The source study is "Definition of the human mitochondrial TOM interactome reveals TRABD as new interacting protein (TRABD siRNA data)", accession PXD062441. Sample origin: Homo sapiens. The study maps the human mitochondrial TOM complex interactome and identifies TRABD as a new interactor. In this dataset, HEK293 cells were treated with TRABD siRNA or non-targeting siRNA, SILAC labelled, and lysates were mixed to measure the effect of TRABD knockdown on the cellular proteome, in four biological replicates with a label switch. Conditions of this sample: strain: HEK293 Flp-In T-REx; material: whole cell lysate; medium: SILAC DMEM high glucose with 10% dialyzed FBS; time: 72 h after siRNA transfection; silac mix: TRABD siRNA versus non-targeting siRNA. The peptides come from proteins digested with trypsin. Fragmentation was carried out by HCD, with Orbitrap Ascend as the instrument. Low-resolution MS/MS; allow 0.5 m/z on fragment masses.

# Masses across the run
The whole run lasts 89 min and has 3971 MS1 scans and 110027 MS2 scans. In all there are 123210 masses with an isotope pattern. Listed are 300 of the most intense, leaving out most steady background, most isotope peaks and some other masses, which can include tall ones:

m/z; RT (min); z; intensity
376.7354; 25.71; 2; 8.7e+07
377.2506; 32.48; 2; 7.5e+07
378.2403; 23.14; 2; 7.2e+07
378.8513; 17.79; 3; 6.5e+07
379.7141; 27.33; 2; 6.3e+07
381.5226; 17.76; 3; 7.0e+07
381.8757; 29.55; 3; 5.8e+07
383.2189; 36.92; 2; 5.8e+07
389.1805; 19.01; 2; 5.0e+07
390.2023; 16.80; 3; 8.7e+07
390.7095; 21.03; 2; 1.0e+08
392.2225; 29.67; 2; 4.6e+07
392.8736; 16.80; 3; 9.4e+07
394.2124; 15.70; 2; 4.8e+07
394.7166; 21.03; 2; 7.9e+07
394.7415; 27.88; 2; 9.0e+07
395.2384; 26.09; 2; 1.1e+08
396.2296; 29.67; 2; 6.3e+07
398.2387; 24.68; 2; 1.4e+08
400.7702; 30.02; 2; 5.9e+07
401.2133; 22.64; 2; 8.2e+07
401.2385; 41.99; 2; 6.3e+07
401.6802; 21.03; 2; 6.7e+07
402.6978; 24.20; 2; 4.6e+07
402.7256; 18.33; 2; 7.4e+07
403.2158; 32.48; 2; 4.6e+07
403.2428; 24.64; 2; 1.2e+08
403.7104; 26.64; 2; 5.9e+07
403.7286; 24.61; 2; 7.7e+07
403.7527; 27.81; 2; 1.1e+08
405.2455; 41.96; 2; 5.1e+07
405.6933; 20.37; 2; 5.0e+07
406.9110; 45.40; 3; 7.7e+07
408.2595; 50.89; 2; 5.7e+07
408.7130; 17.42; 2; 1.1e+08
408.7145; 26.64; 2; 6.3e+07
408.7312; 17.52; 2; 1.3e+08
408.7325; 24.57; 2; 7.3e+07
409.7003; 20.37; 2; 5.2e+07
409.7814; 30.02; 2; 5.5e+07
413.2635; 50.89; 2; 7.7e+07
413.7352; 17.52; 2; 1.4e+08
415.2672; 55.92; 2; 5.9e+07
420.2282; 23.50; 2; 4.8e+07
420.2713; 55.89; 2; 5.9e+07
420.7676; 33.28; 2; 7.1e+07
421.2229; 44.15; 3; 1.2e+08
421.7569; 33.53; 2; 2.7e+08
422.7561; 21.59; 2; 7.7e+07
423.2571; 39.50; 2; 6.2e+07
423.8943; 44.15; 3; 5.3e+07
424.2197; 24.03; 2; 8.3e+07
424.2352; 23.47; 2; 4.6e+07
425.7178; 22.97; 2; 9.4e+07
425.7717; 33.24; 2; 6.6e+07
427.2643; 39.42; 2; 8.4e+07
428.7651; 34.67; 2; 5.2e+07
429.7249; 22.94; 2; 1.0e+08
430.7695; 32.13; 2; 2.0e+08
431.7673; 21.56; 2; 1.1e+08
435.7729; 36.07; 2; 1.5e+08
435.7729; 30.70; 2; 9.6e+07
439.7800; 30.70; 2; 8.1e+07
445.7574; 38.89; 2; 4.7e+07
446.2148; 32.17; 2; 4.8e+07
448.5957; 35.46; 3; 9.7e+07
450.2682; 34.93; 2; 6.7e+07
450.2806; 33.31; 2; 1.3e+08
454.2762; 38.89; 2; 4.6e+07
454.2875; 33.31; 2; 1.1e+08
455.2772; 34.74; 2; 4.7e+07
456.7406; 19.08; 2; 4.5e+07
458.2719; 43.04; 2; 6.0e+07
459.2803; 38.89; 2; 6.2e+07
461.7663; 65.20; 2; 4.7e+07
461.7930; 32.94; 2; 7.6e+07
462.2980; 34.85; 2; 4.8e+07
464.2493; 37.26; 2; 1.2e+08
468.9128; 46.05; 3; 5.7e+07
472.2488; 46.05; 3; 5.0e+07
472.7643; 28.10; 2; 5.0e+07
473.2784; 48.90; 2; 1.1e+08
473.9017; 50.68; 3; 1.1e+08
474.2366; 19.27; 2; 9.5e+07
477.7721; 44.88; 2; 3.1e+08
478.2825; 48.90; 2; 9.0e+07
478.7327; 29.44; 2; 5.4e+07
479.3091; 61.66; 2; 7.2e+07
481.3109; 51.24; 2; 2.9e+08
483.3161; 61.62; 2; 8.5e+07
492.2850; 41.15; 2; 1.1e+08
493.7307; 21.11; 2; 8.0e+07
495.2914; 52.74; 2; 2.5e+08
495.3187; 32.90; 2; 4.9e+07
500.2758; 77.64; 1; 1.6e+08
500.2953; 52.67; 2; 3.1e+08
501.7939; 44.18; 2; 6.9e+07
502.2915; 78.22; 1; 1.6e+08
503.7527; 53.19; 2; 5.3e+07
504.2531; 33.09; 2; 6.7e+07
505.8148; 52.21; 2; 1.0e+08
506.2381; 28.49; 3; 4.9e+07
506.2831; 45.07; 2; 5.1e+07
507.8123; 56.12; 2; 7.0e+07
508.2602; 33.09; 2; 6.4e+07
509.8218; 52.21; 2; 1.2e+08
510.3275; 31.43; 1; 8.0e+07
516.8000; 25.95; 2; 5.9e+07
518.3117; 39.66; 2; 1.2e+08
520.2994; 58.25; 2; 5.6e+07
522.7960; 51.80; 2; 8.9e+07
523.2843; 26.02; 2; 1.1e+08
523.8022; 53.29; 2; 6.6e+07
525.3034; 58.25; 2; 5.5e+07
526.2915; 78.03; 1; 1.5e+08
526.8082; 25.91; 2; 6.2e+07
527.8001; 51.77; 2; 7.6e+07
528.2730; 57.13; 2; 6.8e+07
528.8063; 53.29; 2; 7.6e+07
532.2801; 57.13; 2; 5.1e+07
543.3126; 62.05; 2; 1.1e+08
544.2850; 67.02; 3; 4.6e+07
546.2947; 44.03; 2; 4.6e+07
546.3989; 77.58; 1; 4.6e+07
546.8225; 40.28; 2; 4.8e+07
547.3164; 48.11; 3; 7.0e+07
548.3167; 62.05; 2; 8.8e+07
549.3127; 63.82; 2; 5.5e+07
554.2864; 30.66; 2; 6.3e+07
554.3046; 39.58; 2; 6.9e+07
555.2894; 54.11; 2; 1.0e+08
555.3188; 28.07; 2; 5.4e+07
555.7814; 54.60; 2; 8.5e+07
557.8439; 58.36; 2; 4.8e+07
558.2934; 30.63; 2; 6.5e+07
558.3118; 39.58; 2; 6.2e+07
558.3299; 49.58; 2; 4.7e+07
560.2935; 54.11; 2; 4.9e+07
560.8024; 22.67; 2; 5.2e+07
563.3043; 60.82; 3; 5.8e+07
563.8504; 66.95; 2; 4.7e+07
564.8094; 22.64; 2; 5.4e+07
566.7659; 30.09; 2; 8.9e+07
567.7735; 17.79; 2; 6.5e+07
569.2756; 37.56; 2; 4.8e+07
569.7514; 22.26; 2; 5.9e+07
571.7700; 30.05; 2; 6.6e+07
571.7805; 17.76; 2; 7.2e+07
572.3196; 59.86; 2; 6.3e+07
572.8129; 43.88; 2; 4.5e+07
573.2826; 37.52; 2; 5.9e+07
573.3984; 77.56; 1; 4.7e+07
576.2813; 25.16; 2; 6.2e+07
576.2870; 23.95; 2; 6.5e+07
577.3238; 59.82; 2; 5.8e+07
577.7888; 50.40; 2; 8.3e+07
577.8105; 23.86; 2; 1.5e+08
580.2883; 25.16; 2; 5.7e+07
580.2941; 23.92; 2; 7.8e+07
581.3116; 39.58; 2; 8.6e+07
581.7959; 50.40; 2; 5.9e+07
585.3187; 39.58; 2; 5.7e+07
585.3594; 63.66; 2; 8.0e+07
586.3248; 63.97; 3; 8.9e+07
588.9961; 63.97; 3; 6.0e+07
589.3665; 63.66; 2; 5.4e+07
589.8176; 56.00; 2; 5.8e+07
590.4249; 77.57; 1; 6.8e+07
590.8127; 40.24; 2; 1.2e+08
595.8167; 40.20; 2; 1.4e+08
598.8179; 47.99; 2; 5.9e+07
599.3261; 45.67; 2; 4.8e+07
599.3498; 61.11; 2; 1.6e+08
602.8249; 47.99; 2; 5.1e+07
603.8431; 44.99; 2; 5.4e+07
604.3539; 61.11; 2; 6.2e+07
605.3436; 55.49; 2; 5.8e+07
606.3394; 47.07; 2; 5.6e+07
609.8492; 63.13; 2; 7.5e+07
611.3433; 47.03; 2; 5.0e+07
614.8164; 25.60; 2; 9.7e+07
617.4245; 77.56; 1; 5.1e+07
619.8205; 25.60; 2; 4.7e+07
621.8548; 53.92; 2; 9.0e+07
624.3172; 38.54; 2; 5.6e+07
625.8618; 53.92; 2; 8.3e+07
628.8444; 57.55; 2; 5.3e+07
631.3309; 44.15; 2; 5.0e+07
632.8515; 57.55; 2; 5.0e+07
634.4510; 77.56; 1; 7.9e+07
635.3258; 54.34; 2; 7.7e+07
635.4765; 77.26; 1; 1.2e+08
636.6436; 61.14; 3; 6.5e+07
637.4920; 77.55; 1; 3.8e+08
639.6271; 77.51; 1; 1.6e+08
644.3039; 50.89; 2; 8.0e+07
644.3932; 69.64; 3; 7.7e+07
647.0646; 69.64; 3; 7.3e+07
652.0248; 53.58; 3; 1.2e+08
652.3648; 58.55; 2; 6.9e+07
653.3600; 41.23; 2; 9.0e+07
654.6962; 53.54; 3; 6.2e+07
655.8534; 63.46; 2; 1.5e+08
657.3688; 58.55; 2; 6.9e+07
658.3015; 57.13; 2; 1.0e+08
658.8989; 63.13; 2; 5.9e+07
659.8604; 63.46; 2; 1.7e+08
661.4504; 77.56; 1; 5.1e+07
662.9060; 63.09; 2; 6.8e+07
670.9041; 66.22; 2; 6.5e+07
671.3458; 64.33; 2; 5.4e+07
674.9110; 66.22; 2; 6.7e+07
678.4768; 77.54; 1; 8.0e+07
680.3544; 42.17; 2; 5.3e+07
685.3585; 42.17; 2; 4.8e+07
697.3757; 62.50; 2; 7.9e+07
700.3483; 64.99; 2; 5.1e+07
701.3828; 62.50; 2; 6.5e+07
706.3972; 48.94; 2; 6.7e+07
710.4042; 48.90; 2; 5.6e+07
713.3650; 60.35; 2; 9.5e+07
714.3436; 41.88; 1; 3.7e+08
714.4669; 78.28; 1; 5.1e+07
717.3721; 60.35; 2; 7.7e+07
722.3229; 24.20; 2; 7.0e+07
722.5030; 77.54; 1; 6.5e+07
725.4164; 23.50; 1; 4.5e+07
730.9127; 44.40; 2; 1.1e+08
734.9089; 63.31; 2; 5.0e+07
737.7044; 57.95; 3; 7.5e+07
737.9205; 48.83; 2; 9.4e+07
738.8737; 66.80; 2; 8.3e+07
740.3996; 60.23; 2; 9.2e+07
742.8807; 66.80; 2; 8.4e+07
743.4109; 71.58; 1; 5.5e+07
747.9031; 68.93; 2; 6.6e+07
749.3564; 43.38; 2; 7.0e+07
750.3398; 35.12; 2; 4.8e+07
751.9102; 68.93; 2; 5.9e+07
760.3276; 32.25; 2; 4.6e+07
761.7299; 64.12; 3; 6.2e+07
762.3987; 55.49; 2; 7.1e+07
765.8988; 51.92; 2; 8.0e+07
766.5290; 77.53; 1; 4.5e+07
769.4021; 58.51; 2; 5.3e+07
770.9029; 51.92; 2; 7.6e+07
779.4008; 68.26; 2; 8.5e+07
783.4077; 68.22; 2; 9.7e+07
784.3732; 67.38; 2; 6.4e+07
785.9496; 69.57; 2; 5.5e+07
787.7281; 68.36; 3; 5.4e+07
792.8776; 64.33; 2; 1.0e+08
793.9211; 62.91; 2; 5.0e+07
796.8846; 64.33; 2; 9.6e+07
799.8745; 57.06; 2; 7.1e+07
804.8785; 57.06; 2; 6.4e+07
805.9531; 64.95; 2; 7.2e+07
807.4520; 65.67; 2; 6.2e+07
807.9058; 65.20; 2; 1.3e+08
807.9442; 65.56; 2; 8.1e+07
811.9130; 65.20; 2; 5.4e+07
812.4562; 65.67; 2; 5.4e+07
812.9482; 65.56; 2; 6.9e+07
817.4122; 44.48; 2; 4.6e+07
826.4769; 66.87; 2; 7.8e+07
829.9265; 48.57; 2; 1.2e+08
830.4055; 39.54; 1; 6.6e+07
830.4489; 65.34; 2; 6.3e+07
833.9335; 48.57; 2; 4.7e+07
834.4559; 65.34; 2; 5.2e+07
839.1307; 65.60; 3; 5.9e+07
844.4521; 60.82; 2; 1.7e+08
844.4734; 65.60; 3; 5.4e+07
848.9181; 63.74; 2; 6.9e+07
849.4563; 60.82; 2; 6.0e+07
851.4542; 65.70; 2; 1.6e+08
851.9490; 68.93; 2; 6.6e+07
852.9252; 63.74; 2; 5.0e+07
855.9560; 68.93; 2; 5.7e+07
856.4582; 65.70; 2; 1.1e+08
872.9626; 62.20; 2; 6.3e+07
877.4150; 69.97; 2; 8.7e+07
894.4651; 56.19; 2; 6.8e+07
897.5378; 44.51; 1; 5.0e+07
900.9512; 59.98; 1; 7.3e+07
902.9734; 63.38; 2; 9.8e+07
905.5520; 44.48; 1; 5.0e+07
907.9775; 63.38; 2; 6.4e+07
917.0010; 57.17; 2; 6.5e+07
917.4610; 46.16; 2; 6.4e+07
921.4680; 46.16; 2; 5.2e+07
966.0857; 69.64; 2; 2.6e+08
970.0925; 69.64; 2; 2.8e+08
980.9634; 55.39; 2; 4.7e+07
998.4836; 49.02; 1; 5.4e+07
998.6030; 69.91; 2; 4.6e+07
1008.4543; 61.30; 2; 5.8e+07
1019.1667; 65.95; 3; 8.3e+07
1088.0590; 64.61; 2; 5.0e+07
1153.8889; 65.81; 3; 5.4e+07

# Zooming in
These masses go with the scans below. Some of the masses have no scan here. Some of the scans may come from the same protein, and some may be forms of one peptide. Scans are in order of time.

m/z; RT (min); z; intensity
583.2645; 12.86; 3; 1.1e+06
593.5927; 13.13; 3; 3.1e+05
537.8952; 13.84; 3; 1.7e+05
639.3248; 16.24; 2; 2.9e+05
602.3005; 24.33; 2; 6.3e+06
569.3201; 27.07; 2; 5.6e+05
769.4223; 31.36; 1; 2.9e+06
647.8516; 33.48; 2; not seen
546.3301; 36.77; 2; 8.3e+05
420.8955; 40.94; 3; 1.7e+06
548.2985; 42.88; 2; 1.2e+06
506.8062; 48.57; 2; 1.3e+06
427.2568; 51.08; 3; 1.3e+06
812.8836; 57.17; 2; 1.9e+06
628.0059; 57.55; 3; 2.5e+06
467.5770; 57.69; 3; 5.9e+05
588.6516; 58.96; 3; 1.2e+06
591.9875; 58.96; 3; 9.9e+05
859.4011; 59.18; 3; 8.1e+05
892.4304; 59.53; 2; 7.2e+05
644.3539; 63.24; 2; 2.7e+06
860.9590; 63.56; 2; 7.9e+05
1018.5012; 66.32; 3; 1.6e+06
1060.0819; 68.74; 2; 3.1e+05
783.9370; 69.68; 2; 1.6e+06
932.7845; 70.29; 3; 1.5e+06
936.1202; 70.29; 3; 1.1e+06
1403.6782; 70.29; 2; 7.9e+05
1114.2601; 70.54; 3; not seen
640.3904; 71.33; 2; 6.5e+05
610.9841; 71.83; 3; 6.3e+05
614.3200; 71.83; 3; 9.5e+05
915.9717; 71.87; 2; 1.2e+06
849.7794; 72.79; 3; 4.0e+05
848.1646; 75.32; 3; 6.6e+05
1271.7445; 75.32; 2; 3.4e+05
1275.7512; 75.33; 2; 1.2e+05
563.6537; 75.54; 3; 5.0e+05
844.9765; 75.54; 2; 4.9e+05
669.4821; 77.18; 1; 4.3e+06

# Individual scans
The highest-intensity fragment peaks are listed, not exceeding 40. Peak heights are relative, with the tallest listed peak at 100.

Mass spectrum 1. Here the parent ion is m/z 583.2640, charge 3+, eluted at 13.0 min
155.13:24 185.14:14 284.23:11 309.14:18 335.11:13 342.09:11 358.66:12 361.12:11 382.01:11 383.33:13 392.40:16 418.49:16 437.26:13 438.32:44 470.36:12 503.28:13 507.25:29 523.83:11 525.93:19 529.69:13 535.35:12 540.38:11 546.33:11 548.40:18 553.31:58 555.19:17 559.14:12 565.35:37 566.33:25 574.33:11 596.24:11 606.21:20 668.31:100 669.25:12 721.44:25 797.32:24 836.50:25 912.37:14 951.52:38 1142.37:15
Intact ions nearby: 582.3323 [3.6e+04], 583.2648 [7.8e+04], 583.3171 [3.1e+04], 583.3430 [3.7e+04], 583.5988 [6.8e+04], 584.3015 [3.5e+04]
Peak assignments: y1 (155.13), b3 (309.14), y9+++ or y6++ (361.12), y3 (392.40), b4 (438.32), y4 (507.25), b5-H2O (535.35), b5 (553.31), b6 (668.31), b6 isotope (669.25), y6 (721.44), b7 or b14++ (797.32), y7 (836.50), b8 (912.37), y8 (951.52), b10 (1142.37)
Peptide candidates: {"R[Label:13C(6)15N(4)]AAEDDEDDDVDTK[Label:13C(6)15N(2)]K[Label:13C(6)15N(2)]": "99%"}

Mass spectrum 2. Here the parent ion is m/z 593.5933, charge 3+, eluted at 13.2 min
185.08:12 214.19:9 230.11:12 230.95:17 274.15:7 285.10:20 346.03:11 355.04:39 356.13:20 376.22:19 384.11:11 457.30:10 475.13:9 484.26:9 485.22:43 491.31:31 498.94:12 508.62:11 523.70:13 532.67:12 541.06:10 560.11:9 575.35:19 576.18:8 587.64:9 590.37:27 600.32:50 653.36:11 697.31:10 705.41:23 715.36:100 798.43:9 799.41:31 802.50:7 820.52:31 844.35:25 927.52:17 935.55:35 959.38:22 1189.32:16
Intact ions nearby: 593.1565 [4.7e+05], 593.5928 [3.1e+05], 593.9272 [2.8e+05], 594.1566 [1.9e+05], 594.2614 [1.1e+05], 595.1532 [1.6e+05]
Peak assignments: b1 (214.19), y7+++ (274.15), b2 (285.10), y3 (376.22), a4 (457.30), b4 (485.22), y4 (491.31), y13+++ (498.94), y9-H2O++ (523.70), y9++ (532.67), precursor-H2O+++ (587.64), y5 (590.37), b5 (600.32), b6-H2O (697.31), y6 (705.41), b6 (715.36), y7-H2O (802.50), y7 (820.52), b7 (844.35), y8 (935.55), b8 (959.38), b10 (1189.32)
Peptide candidates: {"[Carbamidomethyl]-RAAEDDEDDDVDTKK": "85%", "none of these": "15%"}

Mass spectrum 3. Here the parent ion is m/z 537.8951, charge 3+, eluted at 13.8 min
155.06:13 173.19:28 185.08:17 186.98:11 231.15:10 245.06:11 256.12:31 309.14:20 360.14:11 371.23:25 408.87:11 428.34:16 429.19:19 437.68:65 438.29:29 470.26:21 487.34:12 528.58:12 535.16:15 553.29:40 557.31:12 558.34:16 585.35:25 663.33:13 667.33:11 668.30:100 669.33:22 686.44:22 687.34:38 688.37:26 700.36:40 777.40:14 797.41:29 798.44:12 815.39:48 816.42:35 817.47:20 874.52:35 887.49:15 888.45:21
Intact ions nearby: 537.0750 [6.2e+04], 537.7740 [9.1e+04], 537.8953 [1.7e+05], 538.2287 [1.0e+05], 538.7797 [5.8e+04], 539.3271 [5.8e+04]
Relative to scan 1, the neutral mass is about 136.11 Da lighter. The peaks in common include scan 1's b3, b4, b5, b6 and y1. Moved by the same mass: that scan's y3 to 256.12 (y2 here), y4 to 371.23 (y3 here), y6 to 585.35 (y5 here), y7 to 700.36 (y6 here), y8 to 815.39 (y7 here).
Peak assignments: y1 (155.06), y2 (256.12), b3 (309.14), y3 (371.23), b4 (438.29), y4 (470.26), b5 (553.29), y5 (585.35), b6 (668.30), b6 isotope (669.33), y6 (700.36), b7 or y7-H2O (797.41), y7 (815.39)
Peptide candidates: {"R[Label:13C(6)15N(4)]AAEDDEDDDVDTK[Label:13C(6)15N(2)]": "99%"}

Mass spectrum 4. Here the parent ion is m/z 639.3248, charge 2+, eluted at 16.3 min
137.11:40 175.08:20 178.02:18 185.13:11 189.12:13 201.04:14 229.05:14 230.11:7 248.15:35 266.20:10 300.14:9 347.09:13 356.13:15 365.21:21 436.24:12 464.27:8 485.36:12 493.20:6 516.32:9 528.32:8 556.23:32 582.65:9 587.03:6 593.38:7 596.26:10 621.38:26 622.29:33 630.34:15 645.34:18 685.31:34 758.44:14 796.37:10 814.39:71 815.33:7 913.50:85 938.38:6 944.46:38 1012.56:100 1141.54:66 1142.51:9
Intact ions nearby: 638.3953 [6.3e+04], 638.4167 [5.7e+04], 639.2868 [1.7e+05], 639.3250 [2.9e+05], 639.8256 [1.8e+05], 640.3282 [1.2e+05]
Peak assignments: y1 (185.13), b2-H2O (248.15), b2 (266.20), b3-H2O (347.09), y3 (356.13), b3 (365.21), a4 (436.24), b4 (464.27), y4 (485.36), y5 (556.23), b5 (593.38), precursor-H2O++ (630.34), y6 (685.31), y7-H2O (796.37), y7 (814.39), y7 isotope (815.33), y8 (913.50), y9 (1012.56), y10 (1141.54), y10 isotope (1142.51)
Peptide candidates: {"K[Label:13C(6)15N(2)]EVVEEAENGR[Label:13C(6)15N(4)]": "99%"}

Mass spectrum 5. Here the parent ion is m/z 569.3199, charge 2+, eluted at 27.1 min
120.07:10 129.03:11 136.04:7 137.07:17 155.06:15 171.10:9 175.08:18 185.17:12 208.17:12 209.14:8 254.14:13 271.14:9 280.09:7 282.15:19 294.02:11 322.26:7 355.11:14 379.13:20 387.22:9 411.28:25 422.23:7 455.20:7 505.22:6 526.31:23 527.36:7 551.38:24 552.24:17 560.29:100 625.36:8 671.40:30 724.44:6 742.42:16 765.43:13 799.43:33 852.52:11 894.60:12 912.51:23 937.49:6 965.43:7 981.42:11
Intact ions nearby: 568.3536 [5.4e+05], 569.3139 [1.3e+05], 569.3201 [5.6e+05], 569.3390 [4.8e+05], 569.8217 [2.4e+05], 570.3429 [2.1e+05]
Peak assignments: y1-H2O (137.07), y1 (155.06), b2-H2O (208.17), b3-NH3 (322.26), y3 (355.11), b4-NH3 (379.13), y11++ (505.22), precursor-H2O++ (560.29), y7 (671.40), y8-H2O (724.44), y8 (742.42), b9-H2O (765.43), y9 (799.43), y10-H2O (894.60), y10 (912.51), b11-H2O (965.43)
Peptide candidates: {"QPLGATSGASLK[Label:13C(6)15N(2)]": "99%"}

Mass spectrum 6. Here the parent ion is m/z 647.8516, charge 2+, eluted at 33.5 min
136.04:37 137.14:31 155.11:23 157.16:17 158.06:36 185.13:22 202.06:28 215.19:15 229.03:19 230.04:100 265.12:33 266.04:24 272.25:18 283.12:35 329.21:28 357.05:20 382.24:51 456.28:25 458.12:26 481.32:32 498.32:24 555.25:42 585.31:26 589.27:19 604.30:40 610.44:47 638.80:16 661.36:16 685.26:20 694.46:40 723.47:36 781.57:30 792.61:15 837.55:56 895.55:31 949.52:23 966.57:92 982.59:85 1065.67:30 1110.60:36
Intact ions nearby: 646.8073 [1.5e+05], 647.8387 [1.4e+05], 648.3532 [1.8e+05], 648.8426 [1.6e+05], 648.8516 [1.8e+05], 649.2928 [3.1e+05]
Peak assignments: a2 (157.16), b2 or y1 (185.13), y2 (272.25), b4-H2O (382.24), y4-NH3 (481.32), y4 (498.32), y11++ (604.30), precursor-H2O++ (638.80), y6 (694.46), y7 (781.57), y8 (895.55), y9 (982.59), y10 (1110.60)
Peptide candidates: {"SPQSNSPVLLSR[Label:13C(6)15N(4)]": "99%"}

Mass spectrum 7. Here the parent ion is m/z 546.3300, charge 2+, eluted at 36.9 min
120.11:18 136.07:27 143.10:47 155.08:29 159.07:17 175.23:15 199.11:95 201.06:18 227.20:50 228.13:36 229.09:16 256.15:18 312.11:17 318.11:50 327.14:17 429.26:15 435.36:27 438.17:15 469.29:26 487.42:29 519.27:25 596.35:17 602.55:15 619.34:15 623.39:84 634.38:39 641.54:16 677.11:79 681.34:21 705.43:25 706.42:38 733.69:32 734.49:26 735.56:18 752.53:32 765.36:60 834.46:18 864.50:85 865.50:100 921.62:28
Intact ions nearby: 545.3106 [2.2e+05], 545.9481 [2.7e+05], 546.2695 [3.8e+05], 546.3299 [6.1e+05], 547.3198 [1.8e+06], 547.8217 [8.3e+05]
Peak assignments: y1 (155.08), a2 (199.11), b2 (227.20), b4 (469.29), y6 (623.39), y7 (752.53), y8 (865.50)
Peptide candidates: {"LILEPTQAAK[Label:13C(6)15N(2)]": "65%", "none of these": "35%"}

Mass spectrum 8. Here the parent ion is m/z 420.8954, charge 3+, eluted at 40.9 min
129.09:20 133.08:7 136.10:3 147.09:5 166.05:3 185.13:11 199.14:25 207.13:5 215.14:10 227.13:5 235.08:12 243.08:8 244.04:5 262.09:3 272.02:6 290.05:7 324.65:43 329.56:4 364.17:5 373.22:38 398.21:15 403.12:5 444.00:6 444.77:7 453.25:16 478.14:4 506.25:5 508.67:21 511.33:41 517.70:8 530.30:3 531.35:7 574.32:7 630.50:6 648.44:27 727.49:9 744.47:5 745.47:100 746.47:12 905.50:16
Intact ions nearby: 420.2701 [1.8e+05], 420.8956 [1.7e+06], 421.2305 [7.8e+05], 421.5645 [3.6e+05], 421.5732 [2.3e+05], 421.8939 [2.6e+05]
Peak assignments: y1 (185.13), a2 (199.14), b2 (227.13), y5++ (324.65), y6++ (373.22), y3 (398.21), y7++ (453.25), y8-H2O++ (508.67), y4 (511.33), y8++ (517.70), y9++ (574.32), y5 (648.44), y6 (745.47), y6 isotope (746.47), y7 (905.50)
Peptide candidates: {"LLEC[Carbamidomethyl]PHLNVR[Label:13C(6)15N(4)]": "99%"}

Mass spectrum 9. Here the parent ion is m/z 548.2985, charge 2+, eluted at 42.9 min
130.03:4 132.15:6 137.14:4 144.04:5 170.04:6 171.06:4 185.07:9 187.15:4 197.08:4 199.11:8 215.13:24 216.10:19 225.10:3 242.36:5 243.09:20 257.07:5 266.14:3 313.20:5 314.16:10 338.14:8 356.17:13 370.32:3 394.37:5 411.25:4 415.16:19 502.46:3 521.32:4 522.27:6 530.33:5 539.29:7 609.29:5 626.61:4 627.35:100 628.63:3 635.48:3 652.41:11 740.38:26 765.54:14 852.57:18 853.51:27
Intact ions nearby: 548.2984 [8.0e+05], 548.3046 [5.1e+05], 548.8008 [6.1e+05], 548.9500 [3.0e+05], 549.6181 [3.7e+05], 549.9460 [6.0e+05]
Peak assignments: y1 (185.07), a2 (215.13), b2-H2O (225.10), b2 (243.09), y2 (314.16), b3-H2O (338.14), b3 (356.17), y3 (415.16), y4 (530.33), precursor-H2O++ (539.29), y5-H2O (609.29), y5 (627.35), y6 (740.38), y7 (853.51)
Peptide candidates: {"ELLLPDTER[Label:13C(6)15N(4)]": "99%"}

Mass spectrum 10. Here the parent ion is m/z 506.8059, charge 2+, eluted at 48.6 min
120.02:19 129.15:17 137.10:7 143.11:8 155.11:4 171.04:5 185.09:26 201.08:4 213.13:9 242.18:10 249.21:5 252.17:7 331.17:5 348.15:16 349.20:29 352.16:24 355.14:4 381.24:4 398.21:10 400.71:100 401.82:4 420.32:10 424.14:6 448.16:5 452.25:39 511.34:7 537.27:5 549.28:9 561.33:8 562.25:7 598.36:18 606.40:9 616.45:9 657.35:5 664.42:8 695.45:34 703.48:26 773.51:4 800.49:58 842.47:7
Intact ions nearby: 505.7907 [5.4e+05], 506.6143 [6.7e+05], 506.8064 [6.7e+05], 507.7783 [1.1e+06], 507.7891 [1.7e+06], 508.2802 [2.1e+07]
Peak assignments: y1-H2O (137.10), y1 (155.11), a2 (185.09), b2 (213.13), y2 (252.17), y3-H2O (331.17), y3 (349.20), y6++ (352.16), y7++ (400.71), y4 (420.32), y5 (606.40), b6 (664.42), y6 (703.48), y7 (800.49)
Peptide candidates: {"IVPPWAPPK[Label:13C(6)15N(2)]": "99%"}

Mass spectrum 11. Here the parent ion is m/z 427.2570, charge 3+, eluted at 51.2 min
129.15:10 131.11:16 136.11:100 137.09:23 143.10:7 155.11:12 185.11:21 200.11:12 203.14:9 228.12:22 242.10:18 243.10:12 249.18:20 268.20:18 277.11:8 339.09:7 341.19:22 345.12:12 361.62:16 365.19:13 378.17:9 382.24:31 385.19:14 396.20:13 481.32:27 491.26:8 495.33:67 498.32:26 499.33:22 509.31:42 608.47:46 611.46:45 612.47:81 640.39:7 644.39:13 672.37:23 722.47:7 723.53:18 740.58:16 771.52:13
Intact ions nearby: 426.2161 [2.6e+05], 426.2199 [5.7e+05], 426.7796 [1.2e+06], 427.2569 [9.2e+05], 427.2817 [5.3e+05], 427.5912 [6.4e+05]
Peak assignments: Y immonium (136.11), y1 (155.11), y2 (268.20), b3 (339.09), b4-H2O (378.17), y3 (382.24), b4 (396.20), b5-H2O (491.26), y4 (495.33), b5 (509.31), y5 (608.47), b6 (672.37), y6 (771.52)
Peptide candidates: {"K[Label:13C(6)15N(2)]SDGIYIINLK[Label:13C(6)15N(2)]": "99%"}

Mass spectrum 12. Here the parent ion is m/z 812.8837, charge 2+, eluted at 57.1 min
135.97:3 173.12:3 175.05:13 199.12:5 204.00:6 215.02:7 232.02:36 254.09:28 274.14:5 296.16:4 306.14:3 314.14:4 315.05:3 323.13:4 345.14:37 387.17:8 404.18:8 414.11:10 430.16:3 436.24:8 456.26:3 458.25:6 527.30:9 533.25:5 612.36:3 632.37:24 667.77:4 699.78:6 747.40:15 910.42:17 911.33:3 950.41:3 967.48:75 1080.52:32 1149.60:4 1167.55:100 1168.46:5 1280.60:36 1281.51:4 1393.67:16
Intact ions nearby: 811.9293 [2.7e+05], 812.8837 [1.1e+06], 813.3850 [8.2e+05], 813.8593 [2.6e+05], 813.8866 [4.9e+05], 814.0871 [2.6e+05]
Peak assignments: Y immonium (135.97), y1 (175.05), a2 (204.00), b2-NH3 (215.02), b2 (232.02), b3 (345.14), y3-NH3 (387.17), y3 (404.18), a4 (430.16), b4 (458.25), b5-H2O (527.30), y4 (533.25), y5 (632.37), y6 (747.40), y7 (910.42), y7 isotope (911.33), y8-NH3 (950.41), y8 (967.48), y9 (1080.52), y10-H2O (1149.60), y10 (1167.55), y10 isotope (1168.46), y11 (1280.60), y11 isotope (1281.51), y12 (1393.67)
Peptide candidates: {"AC[Carbamidomethyl]LISLGYDVENDR": "99%"}

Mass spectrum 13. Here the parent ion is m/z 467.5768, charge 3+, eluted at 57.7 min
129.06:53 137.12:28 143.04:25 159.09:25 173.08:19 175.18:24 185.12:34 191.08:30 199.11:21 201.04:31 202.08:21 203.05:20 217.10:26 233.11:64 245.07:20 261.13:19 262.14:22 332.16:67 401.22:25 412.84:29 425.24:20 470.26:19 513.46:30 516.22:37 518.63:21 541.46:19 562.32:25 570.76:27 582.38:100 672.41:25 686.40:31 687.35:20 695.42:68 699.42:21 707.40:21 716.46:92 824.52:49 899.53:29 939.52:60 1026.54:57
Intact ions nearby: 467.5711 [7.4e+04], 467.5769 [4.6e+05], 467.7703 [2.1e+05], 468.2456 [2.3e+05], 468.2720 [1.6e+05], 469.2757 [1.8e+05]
Peak assignments: y1 (185.12), a2 (233.11), b2 (261.13), y2 (332.16), b7-H2O++ (401.22), y6++ (412.84), y7++ (470.26), y9++ (570.76), y4 (582.38), y5 (695.42), y6 (824.52), y7 (939.52), y8 (1026.54)
Peptide candidates: {"IFNSDELIHFR[Label:13C(6)15N(4)]": "99%"}

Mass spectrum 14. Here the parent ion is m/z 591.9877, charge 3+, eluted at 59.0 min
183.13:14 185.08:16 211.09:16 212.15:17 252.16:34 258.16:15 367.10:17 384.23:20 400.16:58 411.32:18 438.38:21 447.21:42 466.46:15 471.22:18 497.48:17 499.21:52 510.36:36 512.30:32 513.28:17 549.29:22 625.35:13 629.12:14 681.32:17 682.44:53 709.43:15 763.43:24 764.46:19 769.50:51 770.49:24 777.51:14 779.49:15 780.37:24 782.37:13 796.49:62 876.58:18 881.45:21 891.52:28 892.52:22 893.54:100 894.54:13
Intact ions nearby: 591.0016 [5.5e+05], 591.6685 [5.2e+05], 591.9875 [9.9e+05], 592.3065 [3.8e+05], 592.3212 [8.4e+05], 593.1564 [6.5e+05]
Peak assignments: y1 (185.08), b3 (400.16), y3 (411.32), y8-H2O++ (438.38), y8++ (447.21), a4 (471.22), b4 (499.21), y4 (510.36), y5 (625.35), y6 (682.44), b6 (709.43), b7 (780.37), y7 (796.49), b8 (881.45), y8 (893.54), y8 isotope (894.54)
Peptide candidates: {"FDHVPLATPNGDVLIR[Label:13C(6)15N(4)]": "99%"}

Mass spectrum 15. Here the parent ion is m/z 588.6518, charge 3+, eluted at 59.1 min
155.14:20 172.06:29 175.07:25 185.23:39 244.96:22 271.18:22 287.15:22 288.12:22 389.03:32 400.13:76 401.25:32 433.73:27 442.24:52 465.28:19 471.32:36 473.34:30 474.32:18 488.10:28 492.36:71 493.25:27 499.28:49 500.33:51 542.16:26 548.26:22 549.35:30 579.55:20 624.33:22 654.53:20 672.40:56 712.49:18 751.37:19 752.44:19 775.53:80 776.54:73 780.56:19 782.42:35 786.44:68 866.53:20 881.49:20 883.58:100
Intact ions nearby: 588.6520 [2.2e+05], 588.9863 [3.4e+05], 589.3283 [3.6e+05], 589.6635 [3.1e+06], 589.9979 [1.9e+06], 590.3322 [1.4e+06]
Against scan 14, this peptide measures about 10.01 Da lighter. Shared peaks include that scan's b3, b4 and b8. Moved by the same mass: that scan's y1 to 175.07, y3 to 401.25, y4 to 500.33, y6 to 672.40, y7 to 786.44.
Peak assignments: y1 (175.07), y2-NH3 (271.18), y2 (288.12), b3 (400.13), y3 (401.25), y8-NH3++ or y8-H2O++ (433.73), y8++ (442.24), b4 (499.28), y4 (500.33), y6 (672.40), y14++ (751.37), y7 (786.44), b8 (881.49), y8 (883.58)
Peptide candidates: {"FDHVPLATPNGDVLIR": "99%"}

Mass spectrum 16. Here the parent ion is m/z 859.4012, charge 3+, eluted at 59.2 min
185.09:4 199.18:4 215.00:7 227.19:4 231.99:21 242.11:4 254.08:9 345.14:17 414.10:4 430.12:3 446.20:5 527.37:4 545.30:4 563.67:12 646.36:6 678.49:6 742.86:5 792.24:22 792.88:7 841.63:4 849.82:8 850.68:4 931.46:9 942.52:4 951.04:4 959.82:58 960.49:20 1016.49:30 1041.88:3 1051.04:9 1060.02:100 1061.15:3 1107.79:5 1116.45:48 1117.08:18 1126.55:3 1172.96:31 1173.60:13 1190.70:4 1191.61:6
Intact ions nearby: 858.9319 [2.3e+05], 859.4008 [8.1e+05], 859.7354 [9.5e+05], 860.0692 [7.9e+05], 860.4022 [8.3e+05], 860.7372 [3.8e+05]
Against scan 12, the neutral mass is about 951.43 Da heavier. Recurring here: scan 12's b2 and b3. Moved by the same mass: that scan's y1 to 1126.55 (y9 here).
Peak assignments: y1 (185.09), b2 (231.99), b3 (345.14), y3 (446.20), b5-H2O (527.37), b5 (545.30), y9++ (563.67), y5 (646.36), y11++ (678.49), y12++ (742.86), y13++ (792.24), y14++ (849.82), y15++ (931.46), y8-H2O (942.52), y16-H2O++ (951.04), y16++ (959.82), y8 (960.49), y17++ (1016.49), y18-H2O++ (1051.04), y18++ (1060.02), y19++ (1116.45), y9 (1126.55), y20++ (1172.96)
Peptide candidates: {"AC[Carbamidomethyl]LISLGYDVENDR[Label:13C(6)15N(4)]QGEAEFNR[Label:13C(6)15N(4)]": "99%"}

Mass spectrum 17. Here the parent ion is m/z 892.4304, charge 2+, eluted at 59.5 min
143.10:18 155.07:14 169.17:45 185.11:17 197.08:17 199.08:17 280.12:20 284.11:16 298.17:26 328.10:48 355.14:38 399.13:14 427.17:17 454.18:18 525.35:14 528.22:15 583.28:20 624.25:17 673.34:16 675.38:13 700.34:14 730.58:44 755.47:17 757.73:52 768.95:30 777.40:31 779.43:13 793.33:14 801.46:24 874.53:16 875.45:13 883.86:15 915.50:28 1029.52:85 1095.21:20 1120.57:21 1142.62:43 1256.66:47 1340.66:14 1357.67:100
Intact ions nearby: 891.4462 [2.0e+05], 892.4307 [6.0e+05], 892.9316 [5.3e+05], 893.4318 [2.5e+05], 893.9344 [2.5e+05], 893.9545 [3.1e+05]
Peak assignments: y1 (155.07), y2 (284.11), b3 (328.10), y3 (355.14), a4 (399.13), b4 (427.17), y4 (454.18), b5 (528.22), y5 (583.28), b6-H2O (624.25), y6 (730.58), b7 (755.47), y14++ (777.40), y7 (801.46), y8 (915.50), y9 (1029.52), y10 (1142.62), y11 (1256.66), y12-NH3 (1340.66), y12 (1357.67)
Peptide candidates: {"DDPVTNLNNAFEVAEK[Label:13C(6)15N(2)]": "99%"}

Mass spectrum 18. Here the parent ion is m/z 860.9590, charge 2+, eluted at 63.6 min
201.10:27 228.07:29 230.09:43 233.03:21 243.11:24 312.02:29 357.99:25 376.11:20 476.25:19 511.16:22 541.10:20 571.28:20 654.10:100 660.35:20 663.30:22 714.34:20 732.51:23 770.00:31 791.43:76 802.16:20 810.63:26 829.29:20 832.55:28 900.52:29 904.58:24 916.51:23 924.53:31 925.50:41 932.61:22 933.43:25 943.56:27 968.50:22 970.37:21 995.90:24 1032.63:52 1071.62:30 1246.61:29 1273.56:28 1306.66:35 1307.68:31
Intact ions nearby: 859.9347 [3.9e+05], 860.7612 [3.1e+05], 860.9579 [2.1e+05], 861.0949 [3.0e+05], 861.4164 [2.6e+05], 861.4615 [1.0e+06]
Peak assignments: b3 (312.02), y5 (571.28), y7 (791.43), y8 (904.58), b9-NH3 (970.37), y9 (1032.63), y11 (1246.61)
Peptide candidates: {"ITPYDVQLGYSVLSR[Label:13C(6)15N(4)]": "90%"}

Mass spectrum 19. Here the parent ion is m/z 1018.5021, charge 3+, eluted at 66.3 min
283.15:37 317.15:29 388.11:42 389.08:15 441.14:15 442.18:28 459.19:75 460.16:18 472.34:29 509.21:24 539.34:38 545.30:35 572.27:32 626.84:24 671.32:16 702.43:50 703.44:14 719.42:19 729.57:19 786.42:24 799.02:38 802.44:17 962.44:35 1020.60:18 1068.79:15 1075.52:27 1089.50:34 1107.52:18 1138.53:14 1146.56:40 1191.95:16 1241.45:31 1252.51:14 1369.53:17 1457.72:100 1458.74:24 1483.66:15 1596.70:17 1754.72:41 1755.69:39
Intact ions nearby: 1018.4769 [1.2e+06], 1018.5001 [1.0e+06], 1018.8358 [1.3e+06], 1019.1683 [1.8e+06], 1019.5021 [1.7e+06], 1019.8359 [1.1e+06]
Peak assignments: y4 (472.34), b4 (509.21), b11-H2O++ (626.84), y6-NH3 (671.32), b6 (719.42), y13++ (729.57), b14++ (799.02), y7 (802.44), y8 (962.44), b9 (1020.60), y9 (1075.52), b10-H2O (1089.50), b10 (1107.52), y10 (1146.56), b11-H2O (1252.51), b12 (1369.53), y13 (1457.72), y13 isotope (1458.74), b13 (1483.66), b14 (1596.70)
Peptide candidates: {"[Carbamidomethyl]-ADHQPLTEASYVNLPTIALC[Carbamidomethyl]NTDSPLR": "30%", "ADH[Carbamidomethyl]QPLTEASYVNLPTIALC[Carbamidomethyl]NTDSPLR": "5%", "none of these": "65%"}
The site of the modification is ambiguous.

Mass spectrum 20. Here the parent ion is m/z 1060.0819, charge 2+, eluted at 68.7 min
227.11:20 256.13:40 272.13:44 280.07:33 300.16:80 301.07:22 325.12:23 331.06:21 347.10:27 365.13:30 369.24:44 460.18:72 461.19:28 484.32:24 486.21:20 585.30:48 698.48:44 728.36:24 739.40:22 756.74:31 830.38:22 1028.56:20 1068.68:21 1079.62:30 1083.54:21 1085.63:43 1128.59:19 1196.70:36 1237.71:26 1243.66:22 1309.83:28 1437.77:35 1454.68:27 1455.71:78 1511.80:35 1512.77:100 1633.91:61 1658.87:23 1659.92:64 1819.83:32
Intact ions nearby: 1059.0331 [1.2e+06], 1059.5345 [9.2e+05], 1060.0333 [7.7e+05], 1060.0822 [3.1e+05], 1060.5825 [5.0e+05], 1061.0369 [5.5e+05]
Peak assignments: b2-H2O (227.11), y2 (256.13), y3 (369.24), b4 (486.21), y7 (739.40), y10 (1068.68), y11 (1196.70), y12 (1309.83), y13 (1437.77), y15 (1633.91)
Peptide candidates: {"EDLQPVQIQSLETLGVLAR[Label:13C(6)15N(4)]": "90%"}

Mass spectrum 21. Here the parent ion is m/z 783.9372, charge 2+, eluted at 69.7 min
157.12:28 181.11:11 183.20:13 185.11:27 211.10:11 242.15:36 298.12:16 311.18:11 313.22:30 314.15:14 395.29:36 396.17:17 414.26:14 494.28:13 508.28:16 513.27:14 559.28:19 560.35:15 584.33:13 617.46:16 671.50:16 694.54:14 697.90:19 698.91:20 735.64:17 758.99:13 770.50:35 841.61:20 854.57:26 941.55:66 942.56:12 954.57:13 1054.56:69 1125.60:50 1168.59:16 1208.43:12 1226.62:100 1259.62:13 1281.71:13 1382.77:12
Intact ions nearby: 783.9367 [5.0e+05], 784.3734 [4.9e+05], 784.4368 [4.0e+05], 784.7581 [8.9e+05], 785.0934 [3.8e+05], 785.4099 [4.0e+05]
Peak assignments: a2 (157.12), y1 or b2 (185.11), b3 (242.15), y2 (298.12), a4 (313.22), y3 (395.29), a5 (414.26), y4 (508.28), b6 (513.27), y5 (694.54), y6 (854.57), y7 (941.55), y7 isotope (942.56), y8 (1054.56), y9 (1125.60), y10 (1226.62), y12 or b13 (1382.77)
Peptide candidates: {"LAGVTALSC[Carbamidomethyl]WLPLR[Label:13C(6)15N(4)]": "99%"}

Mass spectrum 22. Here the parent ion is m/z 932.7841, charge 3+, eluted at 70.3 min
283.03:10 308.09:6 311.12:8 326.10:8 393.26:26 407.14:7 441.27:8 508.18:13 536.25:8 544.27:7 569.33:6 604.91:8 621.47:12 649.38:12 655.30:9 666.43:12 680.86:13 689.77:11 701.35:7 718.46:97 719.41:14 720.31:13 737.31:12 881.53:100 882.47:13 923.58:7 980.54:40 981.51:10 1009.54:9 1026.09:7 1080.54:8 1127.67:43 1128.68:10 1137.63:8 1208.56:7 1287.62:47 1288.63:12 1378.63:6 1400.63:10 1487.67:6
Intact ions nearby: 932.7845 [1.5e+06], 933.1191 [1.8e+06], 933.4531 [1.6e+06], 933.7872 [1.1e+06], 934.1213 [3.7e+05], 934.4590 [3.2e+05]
Peak assignments: b2 (311.12), y3 (393.26), y4 (508.18), b5-NH3 (536.25), b13++ (569.33), b14++ (604.91), y5 (621.47), b6-NH3 (649.38), b15++ (655.30), b6 (666.43), b16-H2O++ (689.77), y6 (718.46), b7 (737.31), y7 (881.53), y7 isotope (882.47), y8 (980.54), y8 isotope (981.51), b11 (1009.54), b12 (1080.54), y9 (1127.67), y9 isotope (1128.68), b13 (1137.63), b14 (1208.56), y10 (1287.62), y10 isotope (1288.63), b16-H2O (1378.63), y11 (1400.63), y12 (1487.67)
Peptide candidates: {"YFAGNLASGGAAGATSLC[Carbamidomethyl]FVYPLDFAR": "99%"}

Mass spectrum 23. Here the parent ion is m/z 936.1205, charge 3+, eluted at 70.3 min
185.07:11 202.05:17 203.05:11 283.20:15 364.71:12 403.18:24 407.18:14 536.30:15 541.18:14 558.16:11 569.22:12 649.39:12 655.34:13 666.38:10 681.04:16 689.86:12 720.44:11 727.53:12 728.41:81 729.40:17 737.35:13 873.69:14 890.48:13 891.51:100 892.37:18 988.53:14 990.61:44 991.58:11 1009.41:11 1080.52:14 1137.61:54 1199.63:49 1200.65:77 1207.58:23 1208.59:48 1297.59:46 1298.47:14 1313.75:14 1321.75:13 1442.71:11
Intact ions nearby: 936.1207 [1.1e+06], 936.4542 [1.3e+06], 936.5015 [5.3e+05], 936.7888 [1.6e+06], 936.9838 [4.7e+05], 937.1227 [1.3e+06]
Relative to scan 22, this peptide measures about 10.01 Da heavier. Shared peaks include scan 22's b6, b7, b11, b12, b14 and b15++. Shifted by that mass: that scan's y3 to 403.18, y6 to 728.41, y7 to 891.51, y8 to 990.61, y9 to 1137.61.
Peak assignments: y1 (185.07), y3++ (202.05), a2 (283.20), y6++ (364.71), y3 (403.18), b5-NH3 (536.30), b13++ or y9++ (569.22), y10++ or b6-NH3 (649.39), b15++ (655.34), b6 (666.38), b16-H2O++ (689.86), b7-NH3 (720.44), y6 (728.41), y6 isotope (729.40), b7 (737.35), y16-H2O++ (890.48), y7 (891.51), y7 isotope (892.37), y8 (990.61), y8 isotope (991.58), b11 (1009.41), b12 (1080.52), y9 (1137.61), b14 (1208.59), y10 (1297.59), y10 isotope (1298.47)
Peptide candidates: {"YFAGNLASGGAAGATSLC[Carbamidomethyl]FVYPLDFAR[Label:13C(6)15N(4)]": "99%"}

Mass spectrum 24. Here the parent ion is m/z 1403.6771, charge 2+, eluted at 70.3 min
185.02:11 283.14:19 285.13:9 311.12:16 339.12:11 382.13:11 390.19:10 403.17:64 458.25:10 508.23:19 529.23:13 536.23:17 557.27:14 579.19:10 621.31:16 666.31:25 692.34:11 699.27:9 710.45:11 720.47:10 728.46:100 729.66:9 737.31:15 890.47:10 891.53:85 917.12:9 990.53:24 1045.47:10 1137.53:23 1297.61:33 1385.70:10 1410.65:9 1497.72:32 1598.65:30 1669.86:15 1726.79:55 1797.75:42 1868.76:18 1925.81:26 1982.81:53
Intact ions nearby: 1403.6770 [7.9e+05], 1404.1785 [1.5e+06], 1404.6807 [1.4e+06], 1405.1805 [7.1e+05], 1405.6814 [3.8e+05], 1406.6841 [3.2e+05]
The same neutral mass as scan 23, in a different charge state and at about the same time. Recurring here: scan 23's b6, b7, y1, y3, y6, y7, y8 and y10.
Peak assignments: y1 (185.02), a2 (283.14), b2 (311.12), b3 (382.13), y3 (403.17), b5-NH3 (536.23), b6 (666.31), y6-H2O (710.45), b7-NH3 (720.47), y6 (728.46), y6 isotope (729.66), b7 (737.31), y16-H2O++ (890.47), y7 (891.53), y8 (990.53), y9 or b13 (1137.53), y10 (1297.61), y11 (1410.65), y12 (1497.72), y13 (1598.65), y14 or b18 (1669.86), y15 (1726.79), y16 (1797.75), y17 (1868.76), y18 (1925.81), y19 (1982.81)
Peptide candidates: {"YFAGNLASGGAAGATSLC[Carbamidomethyl]FVYPLDFAR[Label:13C(6)15N(4)]": "99%"}

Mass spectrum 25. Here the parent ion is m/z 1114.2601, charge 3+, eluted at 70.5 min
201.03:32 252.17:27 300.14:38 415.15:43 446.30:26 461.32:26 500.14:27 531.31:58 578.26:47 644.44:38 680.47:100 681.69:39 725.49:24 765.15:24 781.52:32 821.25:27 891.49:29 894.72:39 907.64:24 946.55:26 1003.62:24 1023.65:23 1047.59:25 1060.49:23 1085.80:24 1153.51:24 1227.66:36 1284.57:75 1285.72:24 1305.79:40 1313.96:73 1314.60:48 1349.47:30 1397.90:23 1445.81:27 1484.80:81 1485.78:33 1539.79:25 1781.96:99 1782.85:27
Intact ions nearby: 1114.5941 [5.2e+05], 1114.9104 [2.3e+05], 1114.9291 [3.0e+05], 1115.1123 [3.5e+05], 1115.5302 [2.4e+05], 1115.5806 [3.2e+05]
Peak assignments: b2 (201.03), y2-NH3 (252.17), b3 (300.14), b4 (415.15), y4 (531.31), b5 (578.26), y5 (644.44), y26+++ (1047.59), b10 (1153.51), y22++ (1313.96), b23++ (1349.47)
Peptide candidates: {"SIVDYK[Label:13C(6)15N(2)]PNLDLLEQQHQLIQEALIFDNK[Label:13C(6)15N(2)]": "90%"}

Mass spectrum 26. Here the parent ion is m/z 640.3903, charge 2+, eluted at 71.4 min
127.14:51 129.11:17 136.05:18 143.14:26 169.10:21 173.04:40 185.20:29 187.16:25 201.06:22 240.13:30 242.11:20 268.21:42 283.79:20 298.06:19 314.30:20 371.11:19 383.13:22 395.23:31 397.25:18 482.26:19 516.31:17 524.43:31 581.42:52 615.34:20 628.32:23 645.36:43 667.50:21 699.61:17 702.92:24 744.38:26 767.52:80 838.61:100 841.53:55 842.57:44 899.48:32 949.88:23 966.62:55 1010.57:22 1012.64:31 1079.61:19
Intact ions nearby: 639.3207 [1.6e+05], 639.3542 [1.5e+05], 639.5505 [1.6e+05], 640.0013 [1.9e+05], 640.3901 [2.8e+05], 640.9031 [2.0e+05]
Peak assignments: a2 (173.04), y1 (185.20), b2 (201.06), b3 (314.30), y4 (524.43), y5 (581.42), y6 (767.52), y7 (838.61), y8 (966.62), y9 (1079.61)
Peptide candidates: {"SLLQAWGLILR[Label:13C(6)15N(4)]": "99%"}

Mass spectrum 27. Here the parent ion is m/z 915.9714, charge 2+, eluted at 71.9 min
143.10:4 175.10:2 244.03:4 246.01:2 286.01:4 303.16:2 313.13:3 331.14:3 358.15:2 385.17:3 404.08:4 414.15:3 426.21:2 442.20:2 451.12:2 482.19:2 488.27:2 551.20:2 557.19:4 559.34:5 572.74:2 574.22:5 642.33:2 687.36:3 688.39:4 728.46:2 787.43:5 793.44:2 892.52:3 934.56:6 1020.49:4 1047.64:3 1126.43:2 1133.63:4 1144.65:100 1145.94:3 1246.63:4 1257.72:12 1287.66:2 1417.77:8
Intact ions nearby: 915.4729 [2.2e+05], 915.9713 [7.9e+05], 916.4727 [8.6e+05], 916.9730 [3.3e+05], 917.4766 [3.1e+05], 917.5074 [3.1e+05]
Peak assignments: a2 (143.10), y1 (175.10), b3 (286.01), b4 (414.15), y4 (488.27), b5-NH3 (557.19), y5 (559.34), y10++ (572.74), b5 (574.22), b6 (687.36), y6 (688.39), y7 (787.43), y8 (934.56), y9 (1047.64), b10-NH3 (1126.43), y10 (1144.65), y11 (1257.72), y12 (1417.77)
Peptide candidates: {"GIDQC[Carbamidomethyl]IPLFVEAALER": "99%"}

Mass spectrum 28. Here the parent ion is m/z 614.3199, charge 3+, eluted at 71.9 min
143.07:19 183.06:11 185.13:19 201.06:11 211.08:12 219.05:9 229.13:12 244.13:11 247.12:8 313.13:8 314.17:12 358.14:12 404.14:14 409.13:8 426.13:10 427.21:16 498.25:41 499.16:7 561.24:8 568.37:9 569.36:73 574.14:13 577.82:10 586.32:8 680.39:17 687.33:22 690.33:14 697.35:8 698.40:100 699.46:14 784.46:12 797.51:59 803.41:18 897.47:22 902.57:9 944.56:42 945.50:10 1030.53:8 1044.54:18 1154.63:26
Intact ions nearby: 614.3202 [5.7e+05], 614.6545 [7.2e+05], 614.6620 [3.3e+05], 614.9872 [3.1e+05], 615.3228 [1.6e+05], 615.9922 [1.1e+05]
Against scan 27, this peptide measures about 10.01 Da heavier. Shared peaks include scan 27's b5 and b6. Shifted by that mass: scan 27's y1 to 185.13, y4 to 498.25, y5 to 569.36, y6 to 698.40, y7 to 797.51.
Peak assignments: a2 (143.07), y1 (185.13), y2 (314.17), y3-H2O (409.13), y3 (427.21), y4 (498.25), y4 isotope (499.16), y5 (569.36), b5 (574.14), y10++ (577.82), y6-H2O (680.39), b6 (687.33), y6 (698.40), y6 isotope (699.46), b7 (784.46), y7 (797.51), b8 (897.47), y8 (944.56), y8 isotope (945.50), b9 (1044.54), y10 (1154.63)
Peptide candidates: {"GIDQC[Carbamidomethyl]IPLFVEAALER[Label:13C(6)15N(4)]": "99%"}

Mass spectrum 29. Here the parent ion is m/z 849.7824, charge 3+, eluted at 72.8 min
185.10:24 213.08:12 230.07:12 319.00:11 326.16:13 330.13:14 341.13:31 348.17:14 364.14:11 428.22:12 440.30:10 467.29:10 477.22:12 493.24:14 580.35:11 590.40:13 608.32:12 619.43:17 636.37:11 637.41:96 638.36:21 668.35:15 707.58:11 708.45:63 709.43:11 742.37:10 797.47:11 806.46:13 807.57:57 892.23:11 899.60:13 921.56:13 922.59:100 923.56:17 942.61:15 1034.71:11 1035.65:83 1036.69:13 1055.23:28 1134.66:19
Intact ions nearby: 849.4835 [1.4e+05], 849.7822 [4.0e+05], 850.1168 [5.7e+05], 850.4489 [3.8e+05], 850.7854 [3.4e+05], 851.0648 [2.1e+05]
Peak assignments: y1 (185.10), b3-H2O (330.13), b3 (348.17), a4 (467.29), b4-H2O (477.22), a5 (580.35), b5-H2O (590.40), b5 (608.32), y5-H2O (619.43), y5 (637.41), y5 isotope (638.36), b12++ (707.58), y6 (708.45), y6 isotope (709.43), y7 (807.57), b7 (899.60), y8 (922.59), y8 isotope (923.56), y9 (1035.65), y9 isotope (1036.69), y10 (1134.66)
Peptide candidates: {"LFSFLYQSSPDQVIDVAPELLR[Label:13C(6)15N(4)]": "90%"}

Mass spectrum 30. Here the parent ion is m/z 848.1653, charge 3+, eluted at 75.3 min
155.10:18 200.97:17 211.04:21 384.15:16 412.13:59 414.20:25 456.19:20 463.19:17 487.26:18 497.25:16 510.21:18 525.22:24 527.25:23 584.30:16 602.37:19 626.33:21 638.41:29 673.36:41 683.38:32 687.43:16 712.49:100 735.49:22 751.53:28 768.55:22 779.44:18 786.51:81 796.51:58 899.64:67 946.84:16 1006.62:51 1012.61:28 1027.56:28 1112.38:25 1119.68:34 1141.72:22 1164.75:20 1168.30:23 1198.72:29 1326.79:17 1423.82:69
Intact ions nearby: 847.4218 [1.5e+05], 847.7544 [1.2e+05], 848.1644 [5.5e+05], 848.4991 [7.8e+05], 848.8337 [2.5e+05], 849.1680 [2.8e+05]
Peak assignments: b5 (456.19), y4 (487.26), b6 (584.30), y5 (602.37), y6 (673.36), b7 (683.38), y14++ (712.49), y7-H2O or a8 (768.55), b8-NH3 (779.44), y7 (786.51), b8 (796.51), y8 (899.64), b10 (1006.62), y9 (1012.61), b11 (1119.68), y10 (1141.72), y11 (1198.72), y13 (1326.79), y14 (1423.82)
Peptide candidates: {"GIEGVQVIPLIPGAGEIIIADNIIK": "99%"}

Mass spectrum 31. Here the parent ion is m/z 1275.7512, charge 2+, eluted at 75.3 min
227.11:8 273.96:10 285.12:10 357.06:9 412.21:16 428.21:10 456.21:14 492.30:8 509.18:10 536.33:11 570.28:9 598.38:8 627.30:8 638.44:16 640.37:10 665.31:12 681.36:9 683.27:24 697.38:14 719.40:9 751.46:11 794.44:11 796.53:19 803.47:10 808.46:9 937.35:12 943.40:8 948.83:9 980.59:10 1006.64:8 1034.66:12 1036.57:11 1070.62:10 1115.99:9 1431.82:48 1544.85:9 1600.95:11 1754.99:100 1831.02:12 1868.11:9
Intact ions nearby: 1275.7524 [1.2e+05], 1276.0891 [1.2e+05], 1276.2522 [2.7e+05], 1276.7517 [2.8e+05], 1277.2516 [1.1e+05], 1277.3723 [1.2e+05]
Against scan 30, this peptide measures about 8.01 Da heavier. Shared peaks include that scan's b5, b7, b8 and b10. Moved by the same mass: that scan's y6 to 681.36, y7 to 794.44, y14 to 1431.82.
Peak assignments: b4 (357.06), a5 (428.21), b5 (456.21), b7-H2O (665.31), y6 (681.36), b7 (683.27), y7 (794.44), b8 (796.53), b10 (1006.64), y14 (1431.82), y15 (1544.85), y17 (1754.99), y18 (1868.11)
Peptide candidates: {"GIEGVQVIPLIPGAGEIIIADNIIK[Label:13C(6)15N(2)]": "90%"}

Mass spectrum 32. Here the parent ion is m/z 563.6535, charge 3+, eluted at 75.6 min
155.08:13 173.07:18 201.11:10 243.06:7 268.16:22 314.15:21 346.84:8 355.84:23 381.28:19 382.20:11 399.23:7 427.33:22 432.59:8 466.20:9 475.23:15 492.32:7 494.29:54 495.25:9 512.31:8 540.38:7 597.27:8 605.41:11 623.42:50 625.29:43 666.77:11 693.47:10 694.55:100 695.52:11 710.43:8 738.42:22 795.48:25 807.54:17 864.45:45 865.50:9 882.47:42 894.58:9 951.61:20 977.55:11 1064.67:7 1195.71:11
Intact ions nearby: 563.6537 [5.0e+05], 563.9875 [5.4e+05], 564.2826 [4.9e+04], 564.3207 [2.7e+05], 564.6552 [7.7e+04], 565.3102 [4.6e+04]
Peak assignments: y1 or b2-H2O (155.08), b2 (173.07), y2 (268.16), y3 (381.28), b5 or y4 (494.29), a6 (597.27), y5-H2O (605.41), y5 (623.42), b6 (625.29), y12++ (666.77), y6 (694.55), y6 isotope (695.52), a7 (710.43), b7 (738.42), b8 (795.48), y7 (807.54), b9-H2O (864.45), b9-H2O isotope (865.50), b9 (882.47), y8 (894.58), y9 (951.61), b10-H2O (977.55), y10 (1064.67), y11 (1195.71)
Peptide candidates: {"DGALHMIGSLAEILLK[Label:13C(6)15N(2)]": "99%"}

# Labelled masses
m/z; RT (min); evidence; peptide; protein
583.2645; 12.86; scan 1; R[Label:13C(6)15N(4)]AAEDDEDDDVDTK[Label:13C(6)15N(2)]K[Label:13C(6)15N(2)]; PTMA
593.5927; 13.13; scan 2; [Carbamidomethyl]-RAAEDDEDDDVDTKK; PTMA
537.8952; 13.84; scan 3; R[Label:13C(6)15N(4)]AAEDDEDDDVDTK[Label:13C(6)15N(2)]; PTMA
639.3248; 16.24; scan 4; K[Label:13C(6)15N(2)]EVVEEAENGR[Label:13C(6)15N(4)]; PTMA
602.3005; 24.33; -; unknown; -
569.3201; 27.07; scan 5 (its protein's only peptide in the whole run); QPLGATSGASLK[Label:13C(6)15N(2)]; NCOA5 (rests on one peptide)
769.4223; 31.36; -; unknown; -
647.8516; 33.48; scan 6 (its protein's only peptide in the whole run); SPQSNSPVLLSR[Label:13C(6)15N(4)]; HMCES (rests on one peptide)
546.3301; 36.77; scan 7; LILEPTQAAK[Label:13C(6)15N(2)] (uncertain); MDN1, if the peptide is right
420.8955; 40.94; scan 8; LLEC[Carbamidomethyl]PHLNVR[Label:13C(6)15N(4)]; IPO4
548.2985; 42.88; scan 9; ELLLPDTER[Label:13C(6)15N(4)]; IPO4
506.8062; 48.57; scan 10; IVPPWAPPK[Label:13C(6)15N(2)]; MRPL45
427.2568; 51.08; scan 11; K[Label:13C(6)15N(2)]SDGIYIINLK[Label:13C(6)15N(2)]; RPSA (or a close relative)
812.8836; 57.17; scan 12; AC[Carbamidomethyl]LISLGYDVENDR; ACTN4
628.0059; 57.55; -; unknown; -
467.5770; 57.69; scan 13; IFNSDELIHFR[Label:13C(6)15N(4)]; MDN1
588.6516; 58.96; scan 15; FDHVPLATPNGDVLIR; ABCD3
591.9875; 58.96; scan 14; FDHVPLATPNGDVLIR[Label:13C(6)15N(4)]; ABCD3
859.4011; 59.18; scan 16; AC[Carbamidomethyl]LISLGYDVENDR[Label:13C(6)15N(4)]QGEAEFNR[Label:13C(6)15N(4)]; ACTN4
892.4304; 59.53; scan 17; DDPVTNLNNAFEVAEK[Label:13C(6)15N(2)]; ACTN4
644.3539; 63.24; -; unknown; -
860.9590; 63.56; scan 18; ITPYDVQLGYSVLSR[Label:13C(6)15N(4)]; MDN1
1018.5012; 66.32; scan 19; [Carbamidomethyl]-ADHQPLTEASYVNLPTIALC[Carbamidomethyl]NTDSPLR (only a guess); RPSA (or a close relative), if the peptide is right
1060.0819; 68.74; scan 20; EDLQPVQIQSLETLGVLAR[Label:13C(6)15N(4)]; IPO4
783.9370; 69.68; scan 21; LAGVTALSC[Carbamidomethyl]WLPLR[Label:13C(6)15N(4)]; LYPLA1
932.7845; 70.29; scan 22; YFAGNLASGGAAGATSLC[Carbamidomethyl]FVYPLDFAR; SLC25A5 (or a close relative)
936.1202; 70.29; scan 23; YFAGNLASGGAAGATSLC[Carbamidomethyl]FVYPLDFAR[Label:13C(6)15N(4)]; SLC25A5 (or a close relative)
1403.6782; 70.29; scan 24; YFAGNLASGGAAGATSLC[Carbamidomethyl]FVYPLDFAR[Label:13C(6)15N(4)]; SLC25A5 (or a close relative)
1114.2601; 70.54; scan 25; SIVDYK[Label:13C(6)15N(2)]PNLDLLEQQHQLIQEALIFDNK[Label:13C(6)15N(2)]; ACTN4
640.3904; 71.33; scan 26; SLLQAWGLILR[Label:13C(6)15N(4)]; MDN1
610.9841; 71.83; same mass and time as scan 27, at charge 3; GIDQC[Carbamidomethyl]IPLFVEAALER; IPO7
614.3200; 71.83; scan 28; GIDQC[Carbamidomethyl]IPLFVEAALER[Label:13C(6)15N(4)]; IPO7
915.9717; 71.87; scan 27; GIDQC[Carbamidomethyl]IPLFVEAALER; IPO7
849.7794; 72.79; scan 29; LFSFLYQSSPDQVIDVAPELLR[Label:13C(6)15N(4)]; IPO4
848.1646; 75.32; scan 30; GIEGVQVIPLIPGAGEIIIADNIIK; ABCD3
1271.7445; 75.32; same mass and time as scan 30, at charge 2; GIEGVQVIPLIPGAGEIIIADNIIK; ABCD3
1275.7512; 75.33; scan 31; GIEGVQVIPLIPGAGEIIIADNIIK[Label:13C(6)15N(2)]; ABCD3
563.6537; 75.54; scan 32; DGALHMIGSLAEILLK[Label:13C(6)15N(2)]; IPO7
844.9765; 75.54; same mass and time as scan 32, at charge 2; DGALHMIGSLAEILLK[Label:13C(6)15N(2)]; IPO7
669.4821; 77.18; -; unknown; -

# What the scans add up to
- Scans 1, 2, 3 and 4: 3 peptides of Prothymosin alpha (PTMA, P06454). These scans cover residues 21-31 and 90-104 of its 111 residues.
- Scans 8, 9, 20 and 29: 4 peptides of Importin-4 (IPO4, Q8TEX9). These scans cover residues 12-20, 535-553, 705-714 and 1004-1025 of its 1081 residues.
- Scans 12, 16, 17 and 25: 4 peptides of Alpha-actinin-4 (ACTN4, O43707). These scans cover residues 218-233, 696-723 and 792-813 of its 911 residues.
- Scans 13, 18 and 26: 3 peptides of Midasin (MDN1, Q9NU22). These scans cover residues 209-219, 2013-2027 and 2860-2870 of its 5596 residues. Scan 7 may belong here too.
- Scans 14, 15, 30 and 31: 2 peptides of ATP-binding cassette sub-family D member 3 (ABCD3, P28288). These scans cover residues 417-457 of its 659 residues.
- Scans 27, 28 and 32: 2 peptides of Importin-7 (IPO7, O95373). These scans cover residues 430-445 and 753-768 of its 1038 residues.